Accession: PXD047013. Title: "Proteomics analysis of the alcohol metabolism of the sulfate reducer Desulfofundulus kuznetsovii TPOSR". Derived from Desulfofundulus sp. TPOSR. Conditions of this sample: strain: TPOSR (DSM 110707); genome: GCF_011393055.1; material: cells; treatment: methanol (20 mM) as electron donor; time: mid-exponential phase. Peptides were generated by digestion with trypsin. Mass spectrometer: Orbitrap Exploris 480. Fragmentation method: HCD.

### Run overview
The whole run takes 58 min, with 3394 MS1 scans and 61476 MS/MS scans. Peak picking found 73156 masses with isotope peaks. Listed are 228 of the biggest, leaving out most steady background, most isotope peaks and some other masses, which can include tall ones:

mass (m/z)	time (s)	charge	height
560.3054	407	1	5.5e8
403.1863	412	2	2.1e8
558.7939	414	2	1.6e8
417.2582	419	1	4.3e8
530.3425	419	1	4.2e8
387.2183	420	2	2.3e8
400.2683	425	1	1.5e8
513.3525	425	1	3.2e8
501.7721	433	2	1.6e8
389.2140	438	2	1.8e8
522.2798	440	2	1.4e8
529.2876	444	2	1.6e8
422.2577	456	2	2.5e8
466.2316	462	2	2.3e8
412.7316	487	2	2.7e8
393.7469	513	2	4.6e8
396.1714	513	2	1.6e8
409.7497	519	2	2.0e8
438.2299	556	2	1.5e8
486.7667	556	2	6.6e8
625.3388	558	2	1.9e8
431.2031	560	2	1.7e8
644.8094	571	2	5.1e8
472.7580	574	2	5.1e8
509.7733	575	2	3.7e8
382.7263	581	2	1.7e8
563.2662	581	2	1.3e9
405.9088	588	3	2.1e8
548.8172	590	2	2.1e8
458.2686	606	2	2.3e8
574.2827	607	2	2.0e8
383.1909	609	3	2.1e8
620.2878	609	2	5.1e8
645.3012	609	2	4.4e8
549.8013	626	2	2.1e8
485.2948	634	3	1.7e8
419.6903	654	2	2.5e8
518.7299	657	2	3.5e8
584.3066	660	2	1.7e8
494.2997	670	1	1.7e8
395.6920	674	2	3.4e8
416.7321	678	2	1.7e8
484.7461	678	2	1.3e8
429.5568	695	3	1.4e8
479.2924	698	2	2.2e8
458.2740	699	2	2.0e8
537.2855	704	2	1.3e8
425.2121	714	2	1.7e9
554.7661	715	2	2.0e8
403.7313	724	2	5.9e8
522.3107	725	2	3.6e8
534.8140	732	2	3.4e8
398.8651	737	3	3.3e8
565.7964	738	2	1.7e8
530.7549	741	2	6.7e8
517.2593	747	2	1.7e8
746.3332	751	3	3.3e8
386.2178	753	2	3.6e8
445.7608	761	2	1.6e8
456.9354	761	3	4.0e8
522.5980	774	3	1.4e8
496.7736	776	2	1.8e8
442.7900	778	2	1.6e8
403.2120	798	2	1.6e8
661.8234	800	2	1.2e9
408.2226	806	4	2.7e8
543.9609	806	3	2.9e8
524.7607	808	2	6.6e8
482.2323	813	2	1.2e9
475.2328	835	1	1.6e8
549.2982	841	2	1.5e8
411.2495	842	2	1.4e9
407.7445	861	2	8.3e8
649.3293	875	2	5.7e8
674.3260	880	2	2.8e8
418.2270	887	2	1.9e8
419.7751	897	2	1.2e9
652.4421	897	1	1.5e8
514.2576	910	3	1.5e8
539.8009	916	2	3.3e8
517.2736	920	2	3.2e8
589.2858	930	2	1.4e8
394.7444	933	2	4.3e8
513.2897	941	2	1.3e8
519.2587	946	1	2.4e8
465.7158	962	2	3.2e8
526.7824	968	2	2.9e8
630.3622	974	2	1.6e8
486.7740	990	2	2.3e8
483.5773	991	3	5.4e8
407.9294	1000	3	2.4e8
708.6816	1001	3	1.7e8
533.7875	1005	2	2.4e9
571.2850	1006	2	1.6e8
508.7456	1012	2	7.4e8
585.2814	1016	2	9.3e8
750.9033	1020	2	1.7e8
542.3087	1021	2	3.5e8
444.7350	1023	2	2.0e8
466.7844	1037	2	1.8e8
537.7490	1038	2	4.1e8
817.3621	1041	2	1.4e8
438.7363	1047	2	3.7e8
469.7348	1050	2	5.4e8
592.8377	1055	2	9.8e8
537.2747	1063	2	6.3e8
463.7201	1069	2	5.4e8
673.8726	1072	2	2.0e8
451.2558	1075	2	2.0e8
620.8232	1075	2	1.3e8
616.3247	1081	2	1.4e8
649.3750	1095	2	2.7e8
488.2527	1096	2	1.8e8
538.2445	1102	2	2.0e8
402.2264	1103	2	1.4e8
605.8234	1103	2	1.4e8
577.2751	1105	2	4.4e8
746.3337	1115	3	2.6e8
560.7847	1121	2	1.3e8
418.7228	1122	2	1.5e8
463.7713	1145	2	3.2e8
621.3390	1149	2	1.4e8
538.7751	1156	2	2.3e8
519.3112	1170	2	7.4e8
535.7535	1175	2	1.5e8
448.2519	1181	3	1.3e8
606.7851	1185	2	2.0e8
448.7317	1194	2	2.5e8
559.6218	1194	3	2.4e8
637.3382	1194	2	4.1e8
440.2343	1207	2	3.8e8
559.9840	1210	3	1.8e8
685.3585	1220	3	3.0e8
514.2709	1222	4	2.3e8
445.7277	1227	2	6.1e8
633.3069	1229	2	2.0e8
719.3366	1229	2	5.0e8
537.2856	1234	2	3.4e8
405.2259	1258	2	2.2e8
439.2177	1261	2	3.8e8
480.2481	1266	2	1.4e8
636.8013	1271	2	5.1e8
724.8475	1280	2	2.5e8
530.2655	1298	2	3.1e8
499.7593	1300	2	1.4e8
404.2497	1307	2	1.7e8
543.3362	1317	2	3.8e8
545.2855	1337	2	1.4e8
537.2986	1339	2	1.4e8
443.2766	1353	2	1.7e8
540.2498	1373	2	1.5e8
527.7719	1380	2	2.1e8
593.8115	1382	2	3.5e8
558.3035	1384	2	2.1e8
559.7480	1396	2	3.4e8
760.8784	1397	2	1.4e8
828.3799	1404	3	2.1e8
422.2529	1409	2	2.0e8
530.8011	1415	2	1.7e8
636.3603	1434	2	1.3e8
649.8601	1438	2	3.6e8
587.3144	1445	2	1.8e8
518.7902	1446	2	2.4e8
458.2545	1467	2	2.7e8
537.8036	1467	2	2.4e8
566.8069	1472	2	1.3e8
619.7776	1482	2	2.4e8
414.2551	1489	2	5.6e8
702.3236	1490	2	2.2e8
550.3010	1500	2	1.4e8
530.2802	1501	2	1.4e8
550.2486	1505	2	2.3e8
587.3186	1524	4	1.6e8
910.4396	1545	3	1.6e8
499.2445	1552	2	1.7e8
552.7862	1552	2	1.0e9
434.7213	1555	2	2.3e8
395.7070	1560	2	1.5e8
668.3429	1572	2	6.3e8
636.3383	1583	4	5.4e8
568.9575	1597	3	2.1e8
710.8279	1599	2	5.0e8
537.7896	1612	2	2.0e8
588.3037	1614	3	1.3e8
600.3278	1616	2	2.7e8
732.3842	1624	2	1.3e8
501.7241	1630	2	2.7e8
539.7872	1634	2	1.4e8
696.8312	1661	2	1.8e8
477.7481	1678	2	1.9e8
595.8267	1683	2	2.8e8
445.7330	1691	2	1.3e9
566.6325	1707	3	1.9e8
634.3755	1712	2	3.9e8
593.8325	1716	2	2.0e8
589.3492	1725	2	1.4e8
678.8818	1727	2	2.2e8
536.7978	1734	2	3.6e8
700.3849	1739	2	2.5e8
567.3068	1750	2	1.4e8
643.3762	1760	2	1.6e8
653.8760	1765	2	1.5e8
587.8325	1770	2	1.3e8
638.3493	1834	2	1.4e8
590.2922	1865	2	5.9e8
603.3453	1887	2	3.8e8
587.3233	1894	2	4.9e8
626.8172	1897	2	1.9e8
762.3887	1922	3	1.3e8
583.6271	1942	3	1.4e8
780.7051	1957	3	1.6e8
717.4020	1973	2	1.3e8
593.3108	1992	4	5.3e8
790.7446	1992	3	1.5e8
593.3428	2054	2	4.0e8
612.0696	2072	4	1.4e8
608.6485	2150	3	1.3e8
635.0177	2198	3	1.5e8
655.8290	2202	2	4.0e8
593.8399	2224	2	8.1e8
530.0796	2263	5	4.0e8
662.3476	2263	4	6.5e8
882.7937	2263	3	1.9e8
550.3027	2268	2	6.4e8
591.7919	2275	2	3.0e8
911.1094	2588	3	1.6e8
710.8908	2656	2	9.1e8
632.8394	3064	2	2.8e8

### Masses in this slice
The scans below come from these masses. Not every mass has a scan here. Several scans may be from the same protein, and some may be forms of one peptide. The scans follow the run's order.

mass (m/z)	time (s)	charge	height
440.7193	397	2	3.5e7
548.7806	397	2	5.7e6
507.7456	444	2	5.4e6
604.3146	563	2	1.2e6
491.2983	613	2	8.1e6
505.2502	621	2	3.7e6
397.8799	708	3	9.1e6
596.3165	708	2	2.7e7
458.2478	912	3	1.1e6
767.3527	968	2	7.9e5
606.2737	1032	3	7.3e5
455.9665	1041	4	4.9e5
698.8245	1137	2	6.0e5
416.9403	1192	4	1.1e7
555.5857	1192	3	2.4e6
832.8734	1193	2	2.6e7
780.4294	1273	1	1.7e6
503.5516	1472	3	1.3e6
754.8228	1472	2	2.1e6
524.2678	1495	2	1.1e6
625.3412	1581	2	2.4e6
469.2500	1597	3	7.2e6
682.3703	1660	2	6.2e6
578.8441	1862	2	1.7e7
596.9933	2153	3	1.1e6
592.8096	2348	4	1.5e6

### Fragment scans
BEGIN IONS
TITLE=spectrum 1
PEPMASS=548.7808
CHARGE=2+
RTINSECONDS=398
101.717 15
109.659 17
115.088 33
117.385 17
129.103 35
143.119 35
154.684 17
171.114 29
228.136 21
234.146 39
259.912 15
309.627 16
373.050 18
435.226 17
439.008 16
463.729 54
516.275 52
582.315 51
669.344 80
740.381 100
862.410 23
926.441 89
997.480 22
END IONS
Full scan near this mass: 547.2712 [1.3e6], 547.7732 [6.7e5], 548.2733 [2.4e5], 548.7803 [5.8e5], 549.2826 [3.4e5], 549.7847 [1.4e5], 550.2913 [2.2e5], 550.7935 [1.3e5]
Fragment ions:
a2 143.119
b2 171.114
b3 228.136
y10++ 463.729
y6 582.315
y7 669.344
y8 740.381
y10 926.441
y11 997.480
Candidates, best first:
#1 VAGEASGGVHGR, probability 99%
From: Succinate dehydrogenase / fumarate reductase flavoprotein subunit (SAMN02745219_03089, A0A1M6L904, Desulfofundulus thermosubterraneus)

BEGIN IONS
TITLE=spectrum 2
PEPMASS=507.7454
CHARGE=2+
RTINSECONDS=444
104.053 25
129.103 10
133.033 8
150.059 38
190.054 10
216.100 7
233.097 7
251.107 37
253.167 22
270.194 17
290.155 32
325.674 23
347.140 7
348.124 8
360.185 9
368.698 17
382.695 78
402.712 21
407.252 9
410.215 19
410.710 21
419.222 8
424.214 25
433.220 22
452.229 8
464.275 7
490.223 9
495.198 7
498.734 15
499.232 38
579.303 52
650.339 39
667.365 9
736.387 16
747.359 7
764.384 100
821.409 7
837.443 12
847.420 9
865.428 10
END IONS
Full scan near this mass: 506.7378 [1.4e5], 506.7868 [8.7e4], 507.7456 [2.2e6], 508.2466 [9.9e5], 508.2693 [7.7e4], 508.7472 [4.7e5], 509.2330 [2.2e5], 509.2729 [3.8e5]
Fragment ions:
immonium M 104.053
y1 150.059
internal-NT 216.100
y2-H2O 233.097
y2 251.107
b2-NH3 253.167
b2 270.194
b5++ 290.155
b6++ 325.674
y3-H2O 347.140
y3-NH3 348.124
b7++ 382.695
b3 407.252
b8-H2O++ 424.214
b8++ 433.220
b4 464.275
parent-NH3++ 499.232
b5 579.303
b6 650.339
a7 736.387
b7-NH3 747.359
b7 764.384
a8 837.443
b8-H2O 847.420
b8 865.428
Candidates, best first:
#1 LRHGDANTM, probability 99%
From: Succinate dehydrogenase / fumarate reductase flavoprotein subunit (SAMN02745219_03089, A0A1M6L904, Desulfofundulus thermosubterraneus)

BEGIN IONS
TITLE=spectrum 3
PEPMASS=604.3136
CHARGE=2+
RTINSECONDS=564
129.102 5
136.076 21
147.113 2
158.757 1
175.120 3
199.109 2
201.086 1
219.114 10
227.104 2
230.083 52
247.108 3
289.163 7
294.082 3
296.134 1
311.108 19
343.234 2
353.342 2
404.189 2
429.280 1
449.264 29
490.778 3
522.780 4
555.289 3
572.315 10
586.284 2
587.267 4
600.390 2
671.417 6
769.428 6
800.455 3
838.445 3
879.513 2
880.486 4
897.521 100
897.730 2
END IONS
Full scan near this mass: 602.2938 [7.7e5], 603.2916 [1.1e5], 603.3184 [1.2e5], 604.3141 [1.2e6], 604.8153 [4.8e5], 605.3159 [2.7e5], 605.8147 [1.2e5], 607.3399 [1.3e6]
Fragment ions:
y1-H2O 129.102
immonium Y 136.076
y1 147.113
internal-PE-CO 199.109
internal-EA 201.086
internal-PE 227.104
b2-CH4SO 247.108
b2 311.108
y3 343.234
y8++ 449.264
y9-CH4SO++ 490.778
y9++ 522.780
internal-PEATR 555.289
parent-CH4SO++ 572.315
y5 600.390
y6 671.417
y7 800.455
y8-H2O 879.513
y8-NH3 880.486
y8 897.521
Candidates, best first:
#1 YM[Oxidation]PEATRPVK, probability 99%
From: Succinate dehydrogenase / fumarate reductase flavoprotein subunit (SAMN02745219_03089, A0A1M6L904, Desulfofundulus thermosubterraneus)

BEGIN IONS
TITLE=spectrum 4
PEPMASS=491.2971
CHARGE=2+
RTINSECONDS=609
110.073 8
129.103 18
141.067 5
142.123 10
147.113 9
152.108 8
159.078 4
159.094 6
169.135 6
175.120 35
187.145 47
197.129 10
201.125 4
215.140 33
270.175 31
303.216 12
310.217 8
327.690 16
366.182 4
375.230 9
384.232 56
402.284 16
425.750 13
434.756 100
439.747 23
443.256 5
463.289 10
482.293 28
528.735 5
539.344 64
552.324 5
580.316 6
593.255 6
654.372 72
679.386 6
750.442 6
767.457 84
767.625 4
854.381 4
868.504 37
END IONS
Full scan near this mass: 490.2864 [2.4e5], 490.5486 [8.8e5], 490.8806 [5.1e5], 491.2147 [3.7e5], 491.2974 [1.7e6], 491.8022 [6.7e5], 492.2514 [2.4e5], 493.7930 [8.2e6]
Fragment ions:
immonium H 110.073
y1 175.120
a2 187.145
b2-H2O 197.129
b2 215.140
y4++ 270.175
y2 303.216
b3-H2O 310.217
y5++ 327.690
internal-LDH 366.182
y6-H2O++ 375.230
y6++ 384.232
y3 402.284
y7-H2O++ 425.750
y7++ 434.756
b4 443.256
parent-H2O++ 482.293
y4 539.344
b5 580.316
y5 654.372
b6 679.386
y6 767.457
y7 868.504
Candidates, best first:
#1 LTLDHVKR, probability 99%
From: Succinate dehydrogenase / fumarate reductase flavoprotein subunit (SAMN02745219_03089, A0A1M6L904, Desulfofundulus thermosubterraneus)

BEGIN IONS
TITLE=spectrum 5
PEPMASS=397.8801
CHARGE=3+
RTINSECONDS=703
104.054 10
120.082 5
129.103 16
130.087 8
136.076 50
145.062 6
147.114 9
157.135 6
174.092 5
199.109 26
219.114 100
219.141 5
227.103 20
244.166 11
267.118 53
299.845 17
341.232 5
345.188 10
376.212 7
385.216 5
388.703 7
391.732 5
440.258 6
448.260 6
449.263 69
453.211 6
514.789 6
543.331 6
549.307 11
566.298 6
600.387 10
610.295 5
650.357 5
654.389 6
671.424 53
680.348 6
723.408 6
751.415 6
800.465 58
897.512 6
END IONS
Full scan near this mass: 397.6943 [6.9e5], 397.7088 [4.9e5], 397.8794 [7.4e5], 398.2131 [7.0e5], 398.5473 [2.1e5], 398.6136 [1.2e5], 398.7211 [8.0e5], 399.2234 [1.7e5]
Against scan 3, the neutral mass is about 15.99 Da lighter. Shared peaks include scan 3's y1, y5, y6, y7, y8 and y8++. Moved by the same mass, divided by the ion's charge: that scan's y9++ to 514.789.
Fragment ions:
immonium M 104.054
y1-H2O 129.103
y1-NH3 130.087
immonium Y 136.076
y1 147.114
internal-PE-CO 199.109
internal-PE 227.103
a2 267.118
y8+++ 299.845
y7-H2O++ 391.732
y8-H2O++ 440.258
y8++ 449.263
y9++ 514.789
y5 600.387
y6-NH3 654.389
y6 671.424
y7 800.465
y8 897.512
Candidates, best first:
#1 YMPEATRPVK, probability 99%
From: Succinate dehydrogenase / fumarate reductase flavoprotein subunit (SAMN02745219_03089, A0A1M6L904, Desulfofundulus thermosubterraneus)

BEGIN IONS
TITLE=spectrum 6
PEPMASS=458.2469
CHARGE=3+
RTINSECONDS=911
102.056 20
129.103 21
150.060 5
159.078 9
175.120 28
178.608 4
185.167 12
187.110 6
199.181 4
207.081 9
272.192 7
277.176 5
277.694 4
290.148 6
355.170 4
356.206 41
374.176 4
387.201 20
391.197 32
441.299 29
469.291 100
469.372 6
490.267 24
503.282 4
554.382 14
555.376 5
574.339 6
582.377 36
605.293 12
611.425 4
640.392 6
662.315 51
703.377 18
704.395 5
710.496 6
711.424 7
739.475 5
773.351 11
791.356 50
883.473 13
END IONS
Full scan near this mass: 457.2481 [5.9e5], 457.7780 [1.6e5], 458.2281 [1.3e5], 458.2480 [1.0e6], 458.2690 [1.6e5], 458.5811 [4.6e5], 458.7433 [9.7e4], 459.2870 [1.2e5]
Fragment ions:
immonium E 102.056
y1 175.120
b3++ 178.608
y2 290.148
b3 356.206
y3-NH3 374.176
y3 391.197
a4 441.299
b4 469.291
y4 490.267
a5 554.382
b5 582.377
y5 605.293
y6 662.315
b6 711.424
y7-H2O 773.351
y7 791.356
b8 883.473
Candidates, best first:
#1 RAQLIEGDVTDR, probability 99%
From: Predicted transcriptional regulator with C-terminal CBS domains (SAMN02745219_02273, A0A1M6ICU8, Desulfofundulus thermosubterraneus)

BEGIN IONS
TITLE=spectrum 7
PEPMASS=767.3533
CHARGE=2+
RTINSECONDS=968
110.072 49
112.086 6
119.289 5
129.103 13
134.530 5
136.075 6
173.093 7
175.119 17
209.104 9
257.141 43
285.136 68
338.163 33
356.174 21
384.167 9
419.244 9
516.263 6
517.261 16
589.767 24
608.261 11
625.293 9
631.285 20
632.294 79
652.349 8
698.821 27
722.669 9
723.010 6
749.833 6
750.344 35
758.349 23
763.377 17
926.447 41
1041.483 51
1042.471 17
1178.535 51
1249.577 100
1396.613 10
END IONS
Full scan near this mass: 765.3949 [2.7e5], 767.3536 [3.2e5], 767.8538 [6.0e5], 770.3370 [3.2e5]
Fragment ions:
immonium H 110.072
immonium R-NH3 112.086
immonium Y 136.075
y1 175.119
internal-AH 209.104
a2 257.141
b2 285.136
b3-H2O 338.163
b3 356.174
y3 419.244
y10++ 589.767
b5 608.261
y11++ 625.293
y12++ 698.821
parent-H2O++ 758.349
y7 763.377
y8 926.447
y9 1041.483
y10 1178.535
y11 1249.577
y12 1396.613
Candidates, best first:
#1 HFAHDYSGAEIMR, probability 99%
From: Succinate dehydrogenase / fumarate reductase flavoprotein subunit (SAMN02745219_03089, A0A1M6L904, Desulfofundulus thermosubterraneus)

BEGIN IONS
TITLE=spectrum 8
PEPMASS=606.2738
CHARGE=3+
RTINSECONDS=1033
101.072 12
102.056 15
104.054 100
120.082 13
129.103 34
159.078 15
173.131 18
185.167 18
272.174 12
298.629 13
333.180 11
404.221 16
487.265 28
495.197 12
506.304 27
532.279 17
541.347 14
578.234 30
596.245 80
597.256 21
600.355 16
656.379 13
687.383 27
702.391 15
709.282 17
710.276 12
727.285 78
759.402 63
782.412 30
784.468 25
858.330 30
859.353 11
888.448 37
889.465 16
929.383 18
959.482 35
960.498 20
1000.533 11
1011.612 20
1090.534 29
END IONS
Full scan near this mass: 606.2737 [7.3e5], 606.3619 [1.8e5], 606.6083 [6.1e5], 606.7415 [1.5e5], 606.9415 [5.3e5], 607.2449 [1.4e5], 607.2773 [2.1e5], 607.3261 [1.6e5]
Fragment ions:
immonium Q 101.072
immonium E 102.056
immonium M 104.054
y1-H2O 129.103
b6++ 298.629
y3 333.180
y4 404.221
b5 495.197
y5 532.279
b6-H2O 578.234
b6 596.245
y7 702.391
b7-H2O 709.282
b7 727.285
y8 759.402
b8 858.330
y9 888.448
b9 929.383
y10 959.482
y11 1090.534
Candidates, best first:
#1 HGDANTMMAEGGIQAADK, probability 99%
From: Succinate dehydrogenase / fumarate reductase flavoprotein subunit (SAMN02745219_03089, A0A1M6L904, Desulfofundulus thermosubterraneus)

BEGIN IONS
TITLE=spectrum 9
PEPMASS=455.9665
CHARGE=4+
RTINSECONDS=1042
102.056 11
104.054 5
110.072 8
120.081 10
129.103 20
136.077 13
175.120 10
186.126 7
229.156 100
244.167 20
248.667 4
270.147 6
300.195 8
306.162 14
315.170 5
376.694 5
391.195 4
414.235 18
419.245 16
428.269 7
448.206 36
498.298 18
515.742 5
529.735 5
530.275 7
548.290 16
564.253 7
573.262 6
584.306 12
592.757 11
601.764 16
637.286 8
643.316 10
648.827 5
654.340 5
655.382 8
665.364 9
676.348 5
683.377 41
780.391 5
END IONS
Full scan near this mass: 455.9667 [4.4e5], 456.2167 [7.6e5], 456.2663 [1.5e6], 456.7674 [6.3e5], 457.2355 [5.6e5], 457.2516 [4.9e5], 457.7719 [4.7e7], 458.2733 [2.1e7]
Relative to scan 7, this peptide measures about 287.14 Da heavier. Recurring here: scan 7's y1 and y3. Moved by the same mass: scan 7's b3 to 643.316 (b5 here).
Fragment ions:
immonium E 102.056
immonium M 104.054
immonium H 110.072
immonium F 120.081
immonium Y 136.077
y1 175.120
y2 306.162
y3 419.245
b7++ 448.206
b8++ 529.735
y4-H2O 530.275
y4 548.290
b9-H2O++ 564.253
b10-H2O++ 592.757
b10++ 601.764
b11++ 637.286
b5 643.316
y6 676.348
Candidates, best first:
#1 RMHFAHDYSGAEIMR, probability 99%
From: Succinate dehydrogenase / fumarate reductase flavoprotein subunit (SAMN02745219_03089, A0A1M6L904, Desulfofundulus thermosubterraneus)

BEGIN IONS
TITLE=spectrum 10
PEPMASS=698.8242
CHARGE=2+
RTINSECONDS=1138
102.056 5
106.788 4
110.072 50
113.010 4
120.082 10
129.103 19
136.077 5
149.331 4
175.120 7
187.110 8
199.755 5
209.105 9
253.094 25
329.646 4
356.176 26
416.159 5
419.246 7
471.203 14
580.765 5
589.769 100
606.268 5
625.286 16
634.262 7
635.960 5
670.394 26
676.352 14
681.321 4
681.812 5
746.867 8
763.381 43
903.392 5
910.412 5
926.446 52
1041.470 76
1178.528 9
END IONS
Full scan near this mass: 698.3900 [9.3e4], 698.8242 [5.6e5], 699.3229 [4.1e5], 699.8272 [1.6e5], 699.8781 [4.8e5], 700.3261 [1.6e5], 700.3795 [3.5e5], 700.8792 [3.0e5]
Compared with scan 7, the neutral mass is about 137.06 Da lighter. Shared peaks include that scan's y1, y3, y7, y8, y9, y10, y10++ and y11++. Moved by the same mass: scan 7's b5 to 471.203 (b4 here).
Fragment ions:
immonium E 102.056
immonium H 110.072
immonium F 120.082
immonium Y 136.077
y1 175.120
internal-AH 209.105
internal-HD 253.094
b3 356.176
internal-HDY 416.159
y3 419.246
b4 471.203
y10-H2O++ 580.765
y10++ 589.769
a5 606.268
y11++ 625.286
b5 634.262
y6 676.352
y7 763.381
y8 926.446
y9 1041.470
y10 1178.528
Candidates, best first:
#1 FAHDYSGAEIMR, probability 99%
From: Succinate dehydrogenase / fumarate reductase flavoprotein subunit (SAMN02745219_03089, A0A1M6L904, Desulfofundulus thermosubterraneus)

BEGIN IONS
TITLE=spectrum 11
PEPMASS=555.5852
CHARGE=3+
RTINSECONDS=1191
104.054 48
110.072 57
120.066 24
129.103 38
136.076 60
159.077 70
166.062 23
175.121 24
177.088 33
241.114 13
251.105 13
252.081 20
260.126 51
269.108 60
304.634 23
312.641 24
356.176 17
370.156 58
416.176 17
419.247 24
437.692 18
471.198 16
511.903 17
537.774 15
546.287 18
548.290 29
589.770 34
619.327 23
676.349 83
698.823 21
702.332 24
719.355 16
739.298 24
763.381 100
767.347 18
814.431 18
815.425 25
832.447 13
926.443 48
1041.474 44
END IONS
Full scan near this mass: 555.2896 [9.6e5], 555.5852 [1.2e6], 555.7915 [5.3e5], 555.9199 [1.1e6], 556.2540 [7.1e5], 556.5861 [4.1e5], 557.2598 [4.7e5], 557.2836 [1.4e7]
Compared with scan 7, the neutral mass is about 131.04 Da heavier. Recurring here: scan 7's y1, y3, y7, y8, y9, y10++ and y12++. Shifted by that mass: scan 7's b2 to 416.176 (b3 here), b5 to 739.298 (b6 here).
Fragment ions:
immonium M 104.054
immonium H 110.072
immonium Y 136.076
y1 175.121
a2 241.114
internal-YS 251.105
b2 269.108
b5++ 312.641
internal-HFA 356.176
b6++ 370.156
b3 416.176
y3 419.247
internal-FAHD 471.198
y13+++ 511.903
y4 548.290
y10++ 589.770
y5 619.327
y6 676.349
y12++ 698.823
b6 739.298
y7 763.381
y13++ 767.347
y8 926.443
y9 1041.474
Candidates, best first:
#1 MHFAHDYSGAEIMR, probability 99%
From: Succinate dehydrogenase / fumarate reductase flavoprotein subunit (SAMN02745219_03089, A0A1M6L904, Desulfofundulus thermosubterraneus)

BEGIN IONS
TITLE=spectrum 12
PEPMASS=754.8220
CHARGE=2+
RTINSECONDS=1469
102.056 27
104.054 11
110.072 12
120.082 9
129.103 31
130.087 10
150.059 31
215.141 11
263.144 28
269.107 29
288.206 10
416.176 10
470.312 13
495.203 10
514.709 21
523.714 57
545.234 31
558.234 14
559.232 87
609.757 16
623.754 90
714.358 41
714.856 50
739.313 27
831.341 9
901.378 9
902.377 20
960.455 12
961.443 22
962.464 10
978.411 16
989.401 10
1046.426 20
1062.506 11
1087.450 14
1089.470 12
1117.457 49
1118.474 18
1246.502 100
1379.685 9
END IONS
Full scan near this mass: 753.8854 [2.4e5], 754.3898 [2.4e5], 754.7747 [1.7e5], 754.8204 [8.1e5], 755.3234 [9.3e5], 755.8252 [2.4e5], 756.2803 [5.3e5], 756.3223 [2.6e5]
Relative to scan 11, this peptide measures about 156.10 Da lighter. Recurring here: that scan's b2 and b3. Shifted by that mass: scan 11's y3 to 263.144 (y2 here).
Fragment ions:
immonium E 102.056
immonium M 104.054
immonium H 110.072
immonium F 120.082
y1 150.059
y2 263.144
b2 269.107
b3 416.176
b8++ 495.203
b9-H2O++ 514.709
b9++ 523.714
b10++ 559.232
b11++ 623.754
b7 902.377
b8 989.401
b9 1046.426
a10 1089.470
b10 1117.457
b11 1246.502
Candidates, best first:
#1 MHFAHDYSGAEIM, probability 99%
From: Succinate dehydrogenase / fumarate reductase flavoprotein subunit (SAMN02745219_03089, A0A1M6L904, Desulfofundulus thermosubterraneus)

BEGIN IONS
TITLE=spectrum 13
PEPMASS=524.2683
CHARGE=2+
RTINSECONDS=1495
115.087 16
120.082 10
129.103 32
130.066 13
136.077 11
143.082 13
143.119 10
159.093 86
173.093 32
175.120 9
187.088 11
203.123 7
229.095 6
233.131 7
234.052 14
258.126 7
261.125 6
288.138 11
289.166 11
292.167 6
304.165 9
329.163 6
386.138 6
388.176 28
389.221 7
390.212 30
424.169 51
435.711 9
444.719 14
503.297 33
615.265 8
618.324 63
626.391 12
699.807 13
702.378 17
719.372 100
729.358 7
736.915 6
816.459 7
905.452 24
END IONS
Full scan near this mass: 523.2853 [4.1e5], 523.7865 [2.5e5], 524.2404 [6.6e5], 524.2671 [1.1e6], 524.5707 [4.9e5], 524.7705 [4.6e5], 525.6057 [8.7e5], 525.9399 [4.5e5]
Fragment ions:
a2 115.087
b2 143.082
immonium W 159.093
y1 175.120
internal-AW 258.126
internal-WT 288.138
y3 289.166
b3 329.163
y4 390.212
y8-NH3++ 444.719
y5 503.297
y6 618.324
y7 719.372
y8 905.452
Candidates, best first:
#1 AAWTDITGGR, probability 99%
From: Penicillin-binding protein 1A (SAMN02745219_01368, A0A1M6F5J0, Desulfofundulus thermosubterraneus)

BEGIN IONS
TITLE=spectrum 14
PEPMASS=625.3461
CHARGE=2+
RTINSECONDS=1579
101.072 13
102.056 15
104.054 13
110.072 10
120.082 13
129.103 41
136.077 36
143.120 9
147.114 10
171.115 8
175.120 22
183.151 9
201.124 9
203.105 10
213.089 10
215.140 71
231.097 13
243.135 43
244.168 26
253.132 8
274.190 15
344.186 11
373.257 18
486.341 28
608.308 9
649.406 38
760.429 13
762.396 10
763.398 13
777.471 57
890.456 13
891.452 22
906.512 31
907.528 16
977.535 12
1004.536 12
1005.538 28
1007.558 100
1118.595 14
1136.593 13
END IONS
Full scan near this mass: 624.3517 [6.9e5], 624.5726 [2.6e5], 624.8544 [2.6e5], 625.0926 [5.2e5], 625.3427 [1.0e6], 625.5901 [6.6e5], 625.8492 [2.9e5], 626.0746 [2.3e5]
Fragment ions:
immonium Q 101.072
immonium E 102.056
immonium Y 136.077
y1 175.120
internal-ET-CO 203.105
internal-ET-H2O 213.089
a2 215.140
internal-ET 231.097
b2 243.135
y2 274.190
b3 344.186
y3 373.257
y4 486.341
y5 649.406
y6-NH3 760.429
y6 777.471
y7 906.512
y8 1007.558
y9-H2O 1118.595
y9 1136.593
Candidates, best first:
#1 LETEQYLVVR, probability 99%
From: Succinate dehydrogenase / fumarate reductase flavoprotein subunit (SAMN02745219_03089, A0A1M6L904, Desulfofundulus thermosubterraneus)

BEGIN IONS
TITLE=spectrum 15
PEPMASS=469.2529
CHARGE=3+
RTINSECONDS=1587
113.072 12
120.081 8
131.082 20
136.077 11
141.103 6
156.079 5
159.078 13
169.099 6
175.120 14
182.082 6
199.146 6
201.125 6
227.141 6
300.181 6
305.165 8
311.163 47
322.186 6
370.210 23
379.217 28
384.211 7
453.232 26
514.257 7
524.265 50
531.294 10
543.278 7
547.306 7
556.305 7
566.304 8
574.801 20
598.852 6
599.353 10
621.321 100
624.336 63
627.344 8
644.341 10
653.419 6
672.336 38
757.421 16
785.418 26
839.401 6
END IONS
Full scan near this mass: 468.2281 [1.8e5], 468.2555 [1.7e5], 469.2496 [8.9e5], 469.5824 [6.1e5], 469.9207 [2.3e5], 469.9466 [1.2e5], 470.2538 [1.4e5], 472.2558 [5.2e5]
Fragment ions:
immonium F 120.081
a2 131.082
internal-PA-CO 141.103
b2 159.078
internal-PA 169.099
y1 175.120
internal-TV 201.125
y2-NH3 305.165
y5++ 311.163
y2 322.186
b7-H2O++ 384.211
y3 453.232
y4 524.265
y9++ 574.801
y5 621.321
y10++ 624.336
a6 644.341
b6 672.336
a7 757.421
b7 785.418
Candidates, best first:
#1 GTVERELPAMFR, probability 90%
From: Succinate dehydrogenase / fumarate reductase flavoprotein subunit (SAMN02745219_03089, A0A1M6L904, Desulfofundulus thermosubterraneus)

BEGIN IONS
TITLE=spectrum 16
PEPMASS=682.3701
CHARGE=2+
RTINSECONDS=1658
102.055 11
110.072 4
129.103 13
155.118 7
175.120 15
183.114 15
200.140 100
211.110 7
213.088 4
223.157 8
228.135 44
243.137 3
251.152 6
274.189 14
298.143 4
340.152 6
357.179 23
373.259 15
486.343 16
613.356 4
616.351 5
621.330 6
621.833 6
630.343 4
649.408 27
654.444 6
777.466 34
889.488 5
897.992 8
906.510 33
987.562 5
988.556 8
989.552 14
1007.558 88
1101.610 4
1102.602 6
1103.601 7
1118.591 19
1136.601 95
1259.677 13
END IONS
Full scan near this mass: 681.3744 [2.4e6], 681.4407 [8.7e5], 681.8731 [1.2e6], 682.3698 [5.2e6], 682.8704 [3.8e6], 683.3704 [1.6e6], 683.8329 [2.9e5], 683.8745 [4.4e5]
Relative to scan 14, this peptide measures about 114.05 Da heavier. Shared peaks include that scan's y2, y3, y4, y5, y6, y7, y8 and y9. Shifted by that mass: that scan's b2 to 357.179 (b3 here).
Fragment ions:
immonium E 102.055
y1 175.120
a2 200.140
b2-NH3 211.110
b2 228.135
internal-LE 243.137
y2 274.189
b3-NH3 340.152
b3 357.179
y3 373.259
y4 486.343
y5 649.408
y6 777.466
y7-NH3 889.488
y7 906.510
y8-H2O 989.552
y8 1007.558
y9-H2O 1118.591
y9 1136.601
Candidates, best first:
#1 NLETEQYLVVR, probability 99%
From: Succinate dehydrogenase / fumarate reductase flavoprotein subunit (SAMN02745219_03089, A0A1M6L904, Desulfofundulus thermosubterraneus)

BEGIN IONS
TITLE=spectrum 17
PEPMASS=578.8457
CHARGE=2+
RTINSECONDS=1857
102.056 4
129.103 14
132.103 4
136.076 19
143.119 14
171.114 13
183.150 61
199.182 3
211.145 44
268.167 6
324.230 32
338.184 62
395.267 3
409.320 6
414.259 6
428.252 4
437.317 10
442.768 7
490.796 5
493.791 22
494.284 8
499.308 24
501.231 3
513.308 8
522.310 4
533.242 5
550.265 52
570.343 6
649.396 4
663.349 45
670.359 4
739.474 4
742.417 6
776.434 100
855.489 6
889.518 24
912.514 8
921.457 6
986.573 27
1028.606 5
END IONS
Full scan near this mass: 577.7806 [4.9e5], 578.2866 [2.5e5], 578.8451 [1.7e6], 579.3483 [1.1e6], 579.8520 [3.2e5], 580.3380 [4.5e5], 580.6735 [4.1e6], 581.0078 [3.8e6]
Fragment ions:
immonium Y 136.076
a2 143.119
b2 171.114
internal-PI-CO 183.150
internal-PI 211.145
b3 268.167
internal-PIL 324.230
y2 338.184
internal-APIL 395.267
internal-PILL 437.317
y8++ 493.791
y4-NH3 533.242
y4 550.265
internal-PILLPD 649.396
y5 663.349
y6 776.434
y7 889.518
y8 986.573
Candidates, best first:
#1 VAPILLPDYR, probability 99%
From: Succinate dehydrogenase / fumarate reductase flavoprotein subunit (SAMN02745219_03089, A0A1M6L904, Desulfofundulus thermosubterraneus)

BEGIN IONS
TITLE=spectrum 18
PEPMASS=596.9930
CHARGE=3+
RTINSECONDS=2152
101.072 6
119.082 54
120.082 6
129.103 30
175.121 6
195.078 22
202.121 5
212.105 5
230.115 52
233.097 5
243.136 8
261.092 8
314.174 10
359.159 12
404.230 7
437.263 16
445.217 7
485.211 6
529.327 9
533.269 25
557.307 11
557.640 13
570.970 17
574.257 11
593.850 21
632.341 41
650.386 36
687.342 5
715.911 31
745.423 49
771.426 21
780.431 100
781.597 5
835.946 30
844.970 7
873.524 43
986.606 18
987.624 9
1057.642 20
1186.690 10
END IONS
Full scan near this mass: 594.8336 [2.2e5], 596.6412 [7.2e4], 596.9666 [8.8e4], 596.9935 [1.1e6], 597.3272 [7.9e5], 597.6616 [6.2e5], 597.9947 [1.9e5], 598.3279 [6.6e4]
Fragment ions:
immonium Q 101.072
y1 175.121
a2 202.121
b2-H2O 212.105
b2 230.115
internal-EM-CO 233.097
internal-LE 243.136
internal-EM 261.092
internal-LEA 314.174
b3 359.159
y3 404.230
y7++ 437.263
internal-MLEA 445.217
y9++ 529.327
y4 533.269
y10++ 593.850
y5 632.341
y11++ 650.386
y12++ 715.911
y6 745.423
y13-H2O++ 771.426
y13++ 780.431
y14-NH3++ 835.946
y7 873.524
y8 986.606
y9 1057.642
y10 1186.690
Candidates, best first:
#1 TQEMLEAIKLVEQTR, probability 99%
From: Succinate dehydrogenase / fumarate reductase flavoprotein subunit (SAMN02745219_03089, A0A1M6L904, Desulfofundulus thermosubterraneus)

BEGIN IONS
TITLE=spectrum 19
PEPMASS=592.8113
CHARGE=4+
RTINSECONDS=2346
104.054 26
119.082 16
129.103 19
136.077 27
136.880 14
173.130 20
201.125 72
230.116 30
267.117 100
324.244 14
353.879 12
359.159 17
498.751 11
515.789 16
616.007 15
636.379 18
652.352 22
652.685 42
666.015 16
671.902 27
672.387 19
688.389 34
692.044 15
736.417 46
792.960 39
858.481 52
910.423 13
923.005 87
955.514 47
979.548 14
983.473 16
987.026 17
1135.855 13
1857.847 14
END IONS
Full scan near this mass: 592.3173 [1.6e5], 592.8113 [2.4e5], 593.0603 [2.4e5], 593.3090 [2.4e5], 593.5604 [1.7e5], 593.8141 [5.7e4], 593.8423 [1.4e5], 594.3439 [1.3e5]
Fragment ions:
immonium M 104.054
immonium Y 136.077
internal-TQ 230.116
a2 267.117
internal-TQE 359.159
y8++ 515.789
y10++ 636.379
y11++ 671.902
y17+++ 692.044
y12++ 736.417
y13++ 792.960
y14++ 858.481
y15++ 923.005
y16++ 987.026
Candidates, best first:
#1 MYTQEMLEAIKLVEQTRER, probability 99%
From: Succinate dehydrogenase / fumarate reductase flavoprotein subunit (SAMN02745219_03089, A0A1M6L904, Desulfofundulus thermosubterraneus)

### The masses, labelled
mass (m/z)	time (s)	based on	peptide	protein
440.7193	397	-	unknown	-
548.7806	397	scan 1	VAGEASGGVHGR	Succinate dehydrogenase / fumarate reductase flavoprotein subunit (A0A1M6L904)
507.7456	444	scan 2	LRHGDANTM	Succinate dehydrogenase / fumarate reductase flavoprotein subunit (A0A1M6L904)
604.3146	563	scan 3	YM[Oxidation]PEATRPVK	Succinate dehydrogenase / fumarate reductase flavoprotein subunit (A0A1M6L904)
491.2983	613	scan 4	LTLDHVKR	Succinate dehydrogenase / fumarate reductase flavoprotein subunit (A0A1M6L904)
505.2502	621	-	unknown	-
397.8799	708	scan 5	YMPEATRPVK	Succinate dehydrogenase / fumarate reductase flavoprotein subunit (A0A1M6L904)
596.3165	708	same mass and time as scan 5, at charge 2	YMPEATRPVK	Succinate dehydrogenase / fumarate reductase flavoprotein subunit (A0A1M6L904)
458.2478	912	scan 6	RAQLIEGDVTDR	Predicted transcriptional regulator with C-terminal CBS domains (A0A1M6ICU8)
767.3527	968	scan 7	HFAHDYSGAEIMR	Succinate dehydrogenase / fumarate reductase flavoprotein subunit (A0A1M6L904)
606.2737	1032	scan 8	HGDANTMMAEGGIQAADK	Succinate dehydrogenase / fumarate reductase flavoprotein subunit (A0A1M6L904)
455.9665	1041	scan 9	RMHFAHDYSGAEIMR	Succinate dehydrogenase / fumarate reductase flavoprotein subunit (A0A1M6L904)
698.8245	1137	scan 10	FAHDYSGAEIMR	Succinate dehydrogenase / fumarate reductase flavoprotein subunit (A0A1M6L904)
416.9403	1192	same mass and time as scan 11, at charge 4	MHFAHDYSGAEIMR	Succinate dehydrogenase / fumarate reductase flavoprotein subunit (A0A1M6L904)
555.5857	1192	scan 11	MHFAHDYSGAEIMR	Succinate dehydrogenase / fumarate reductase flavoprotein subunit (A0A1M6L904)
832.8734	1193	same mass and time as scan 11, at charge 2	MHFAHDYSGAEIMR	Succinate dehydrogenase / fumarate reductase flavoprotein subunit (A0A1M6L904)
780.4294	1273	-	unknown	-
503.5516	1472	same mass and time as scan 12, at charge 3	MHFAHDYSGAEIM	Succinate dehydrogenase / fumarate reductase flavoprotein subunit (A0A1M6L904)
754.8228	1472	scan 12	MHFAHDYSGAEIM	Succinate dehydrogenase / fumarate reductase flavoprotein subunit (A0A1M6L904)
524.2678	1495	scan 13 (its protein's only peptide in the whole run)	AAWTDITGGR	Penicillin-binding protein 1A (A0A1M6F5J0) (rests on one peptide)
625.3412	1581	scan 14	LETEQYLVVR	Succinate dehydrogenase / fumarate reductase flavoprotein subunit (A0A1M6L904)
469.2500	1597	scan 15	GTVERELPAMFR	Succinate dehydrogenase / fumarate reductase flavoprotein subunit (A0A1M6L904)
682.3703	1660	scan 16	NLETEQYLVVR	Succinate dehydrogenase / fumarate reductase flavoprotein subunit (A0A1M6L904)
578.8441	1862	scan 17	VAPILLPDYR	Succinate dehydrogenase / fumarate reductase flavoprotein subunit (A0A1M6L904)
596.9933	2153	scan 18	TQEMLEAIKLVEQTR	Succinate dehydrogenase / fumarate reductase flavoprotein subunit (A0A1M6L904)
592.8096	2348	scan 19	MYTQEMLEAIKLVEQTRER	Succinate dehydrogenase / fumarate reductase flavoprotein subunit (A0A1M6L904)

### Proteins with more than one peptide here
- Scans 1, 2, 3, 4, 5, 7, 8, 9, 10, 11, 12, 14, 15, 16, 17, 18 and 19: 16 peptides of Succinate dehydrogenase / fumarate reductase flavoprotein subunit (SAMN02745219_03089, A0A1M6L904, Desulfofundulus thermosubterraneus). These scans cover residues 1-19, 44-53, 121-140, 206-220, 257-267, 400-411, 453-464, 498-505 and 519-528 of its 533 residues.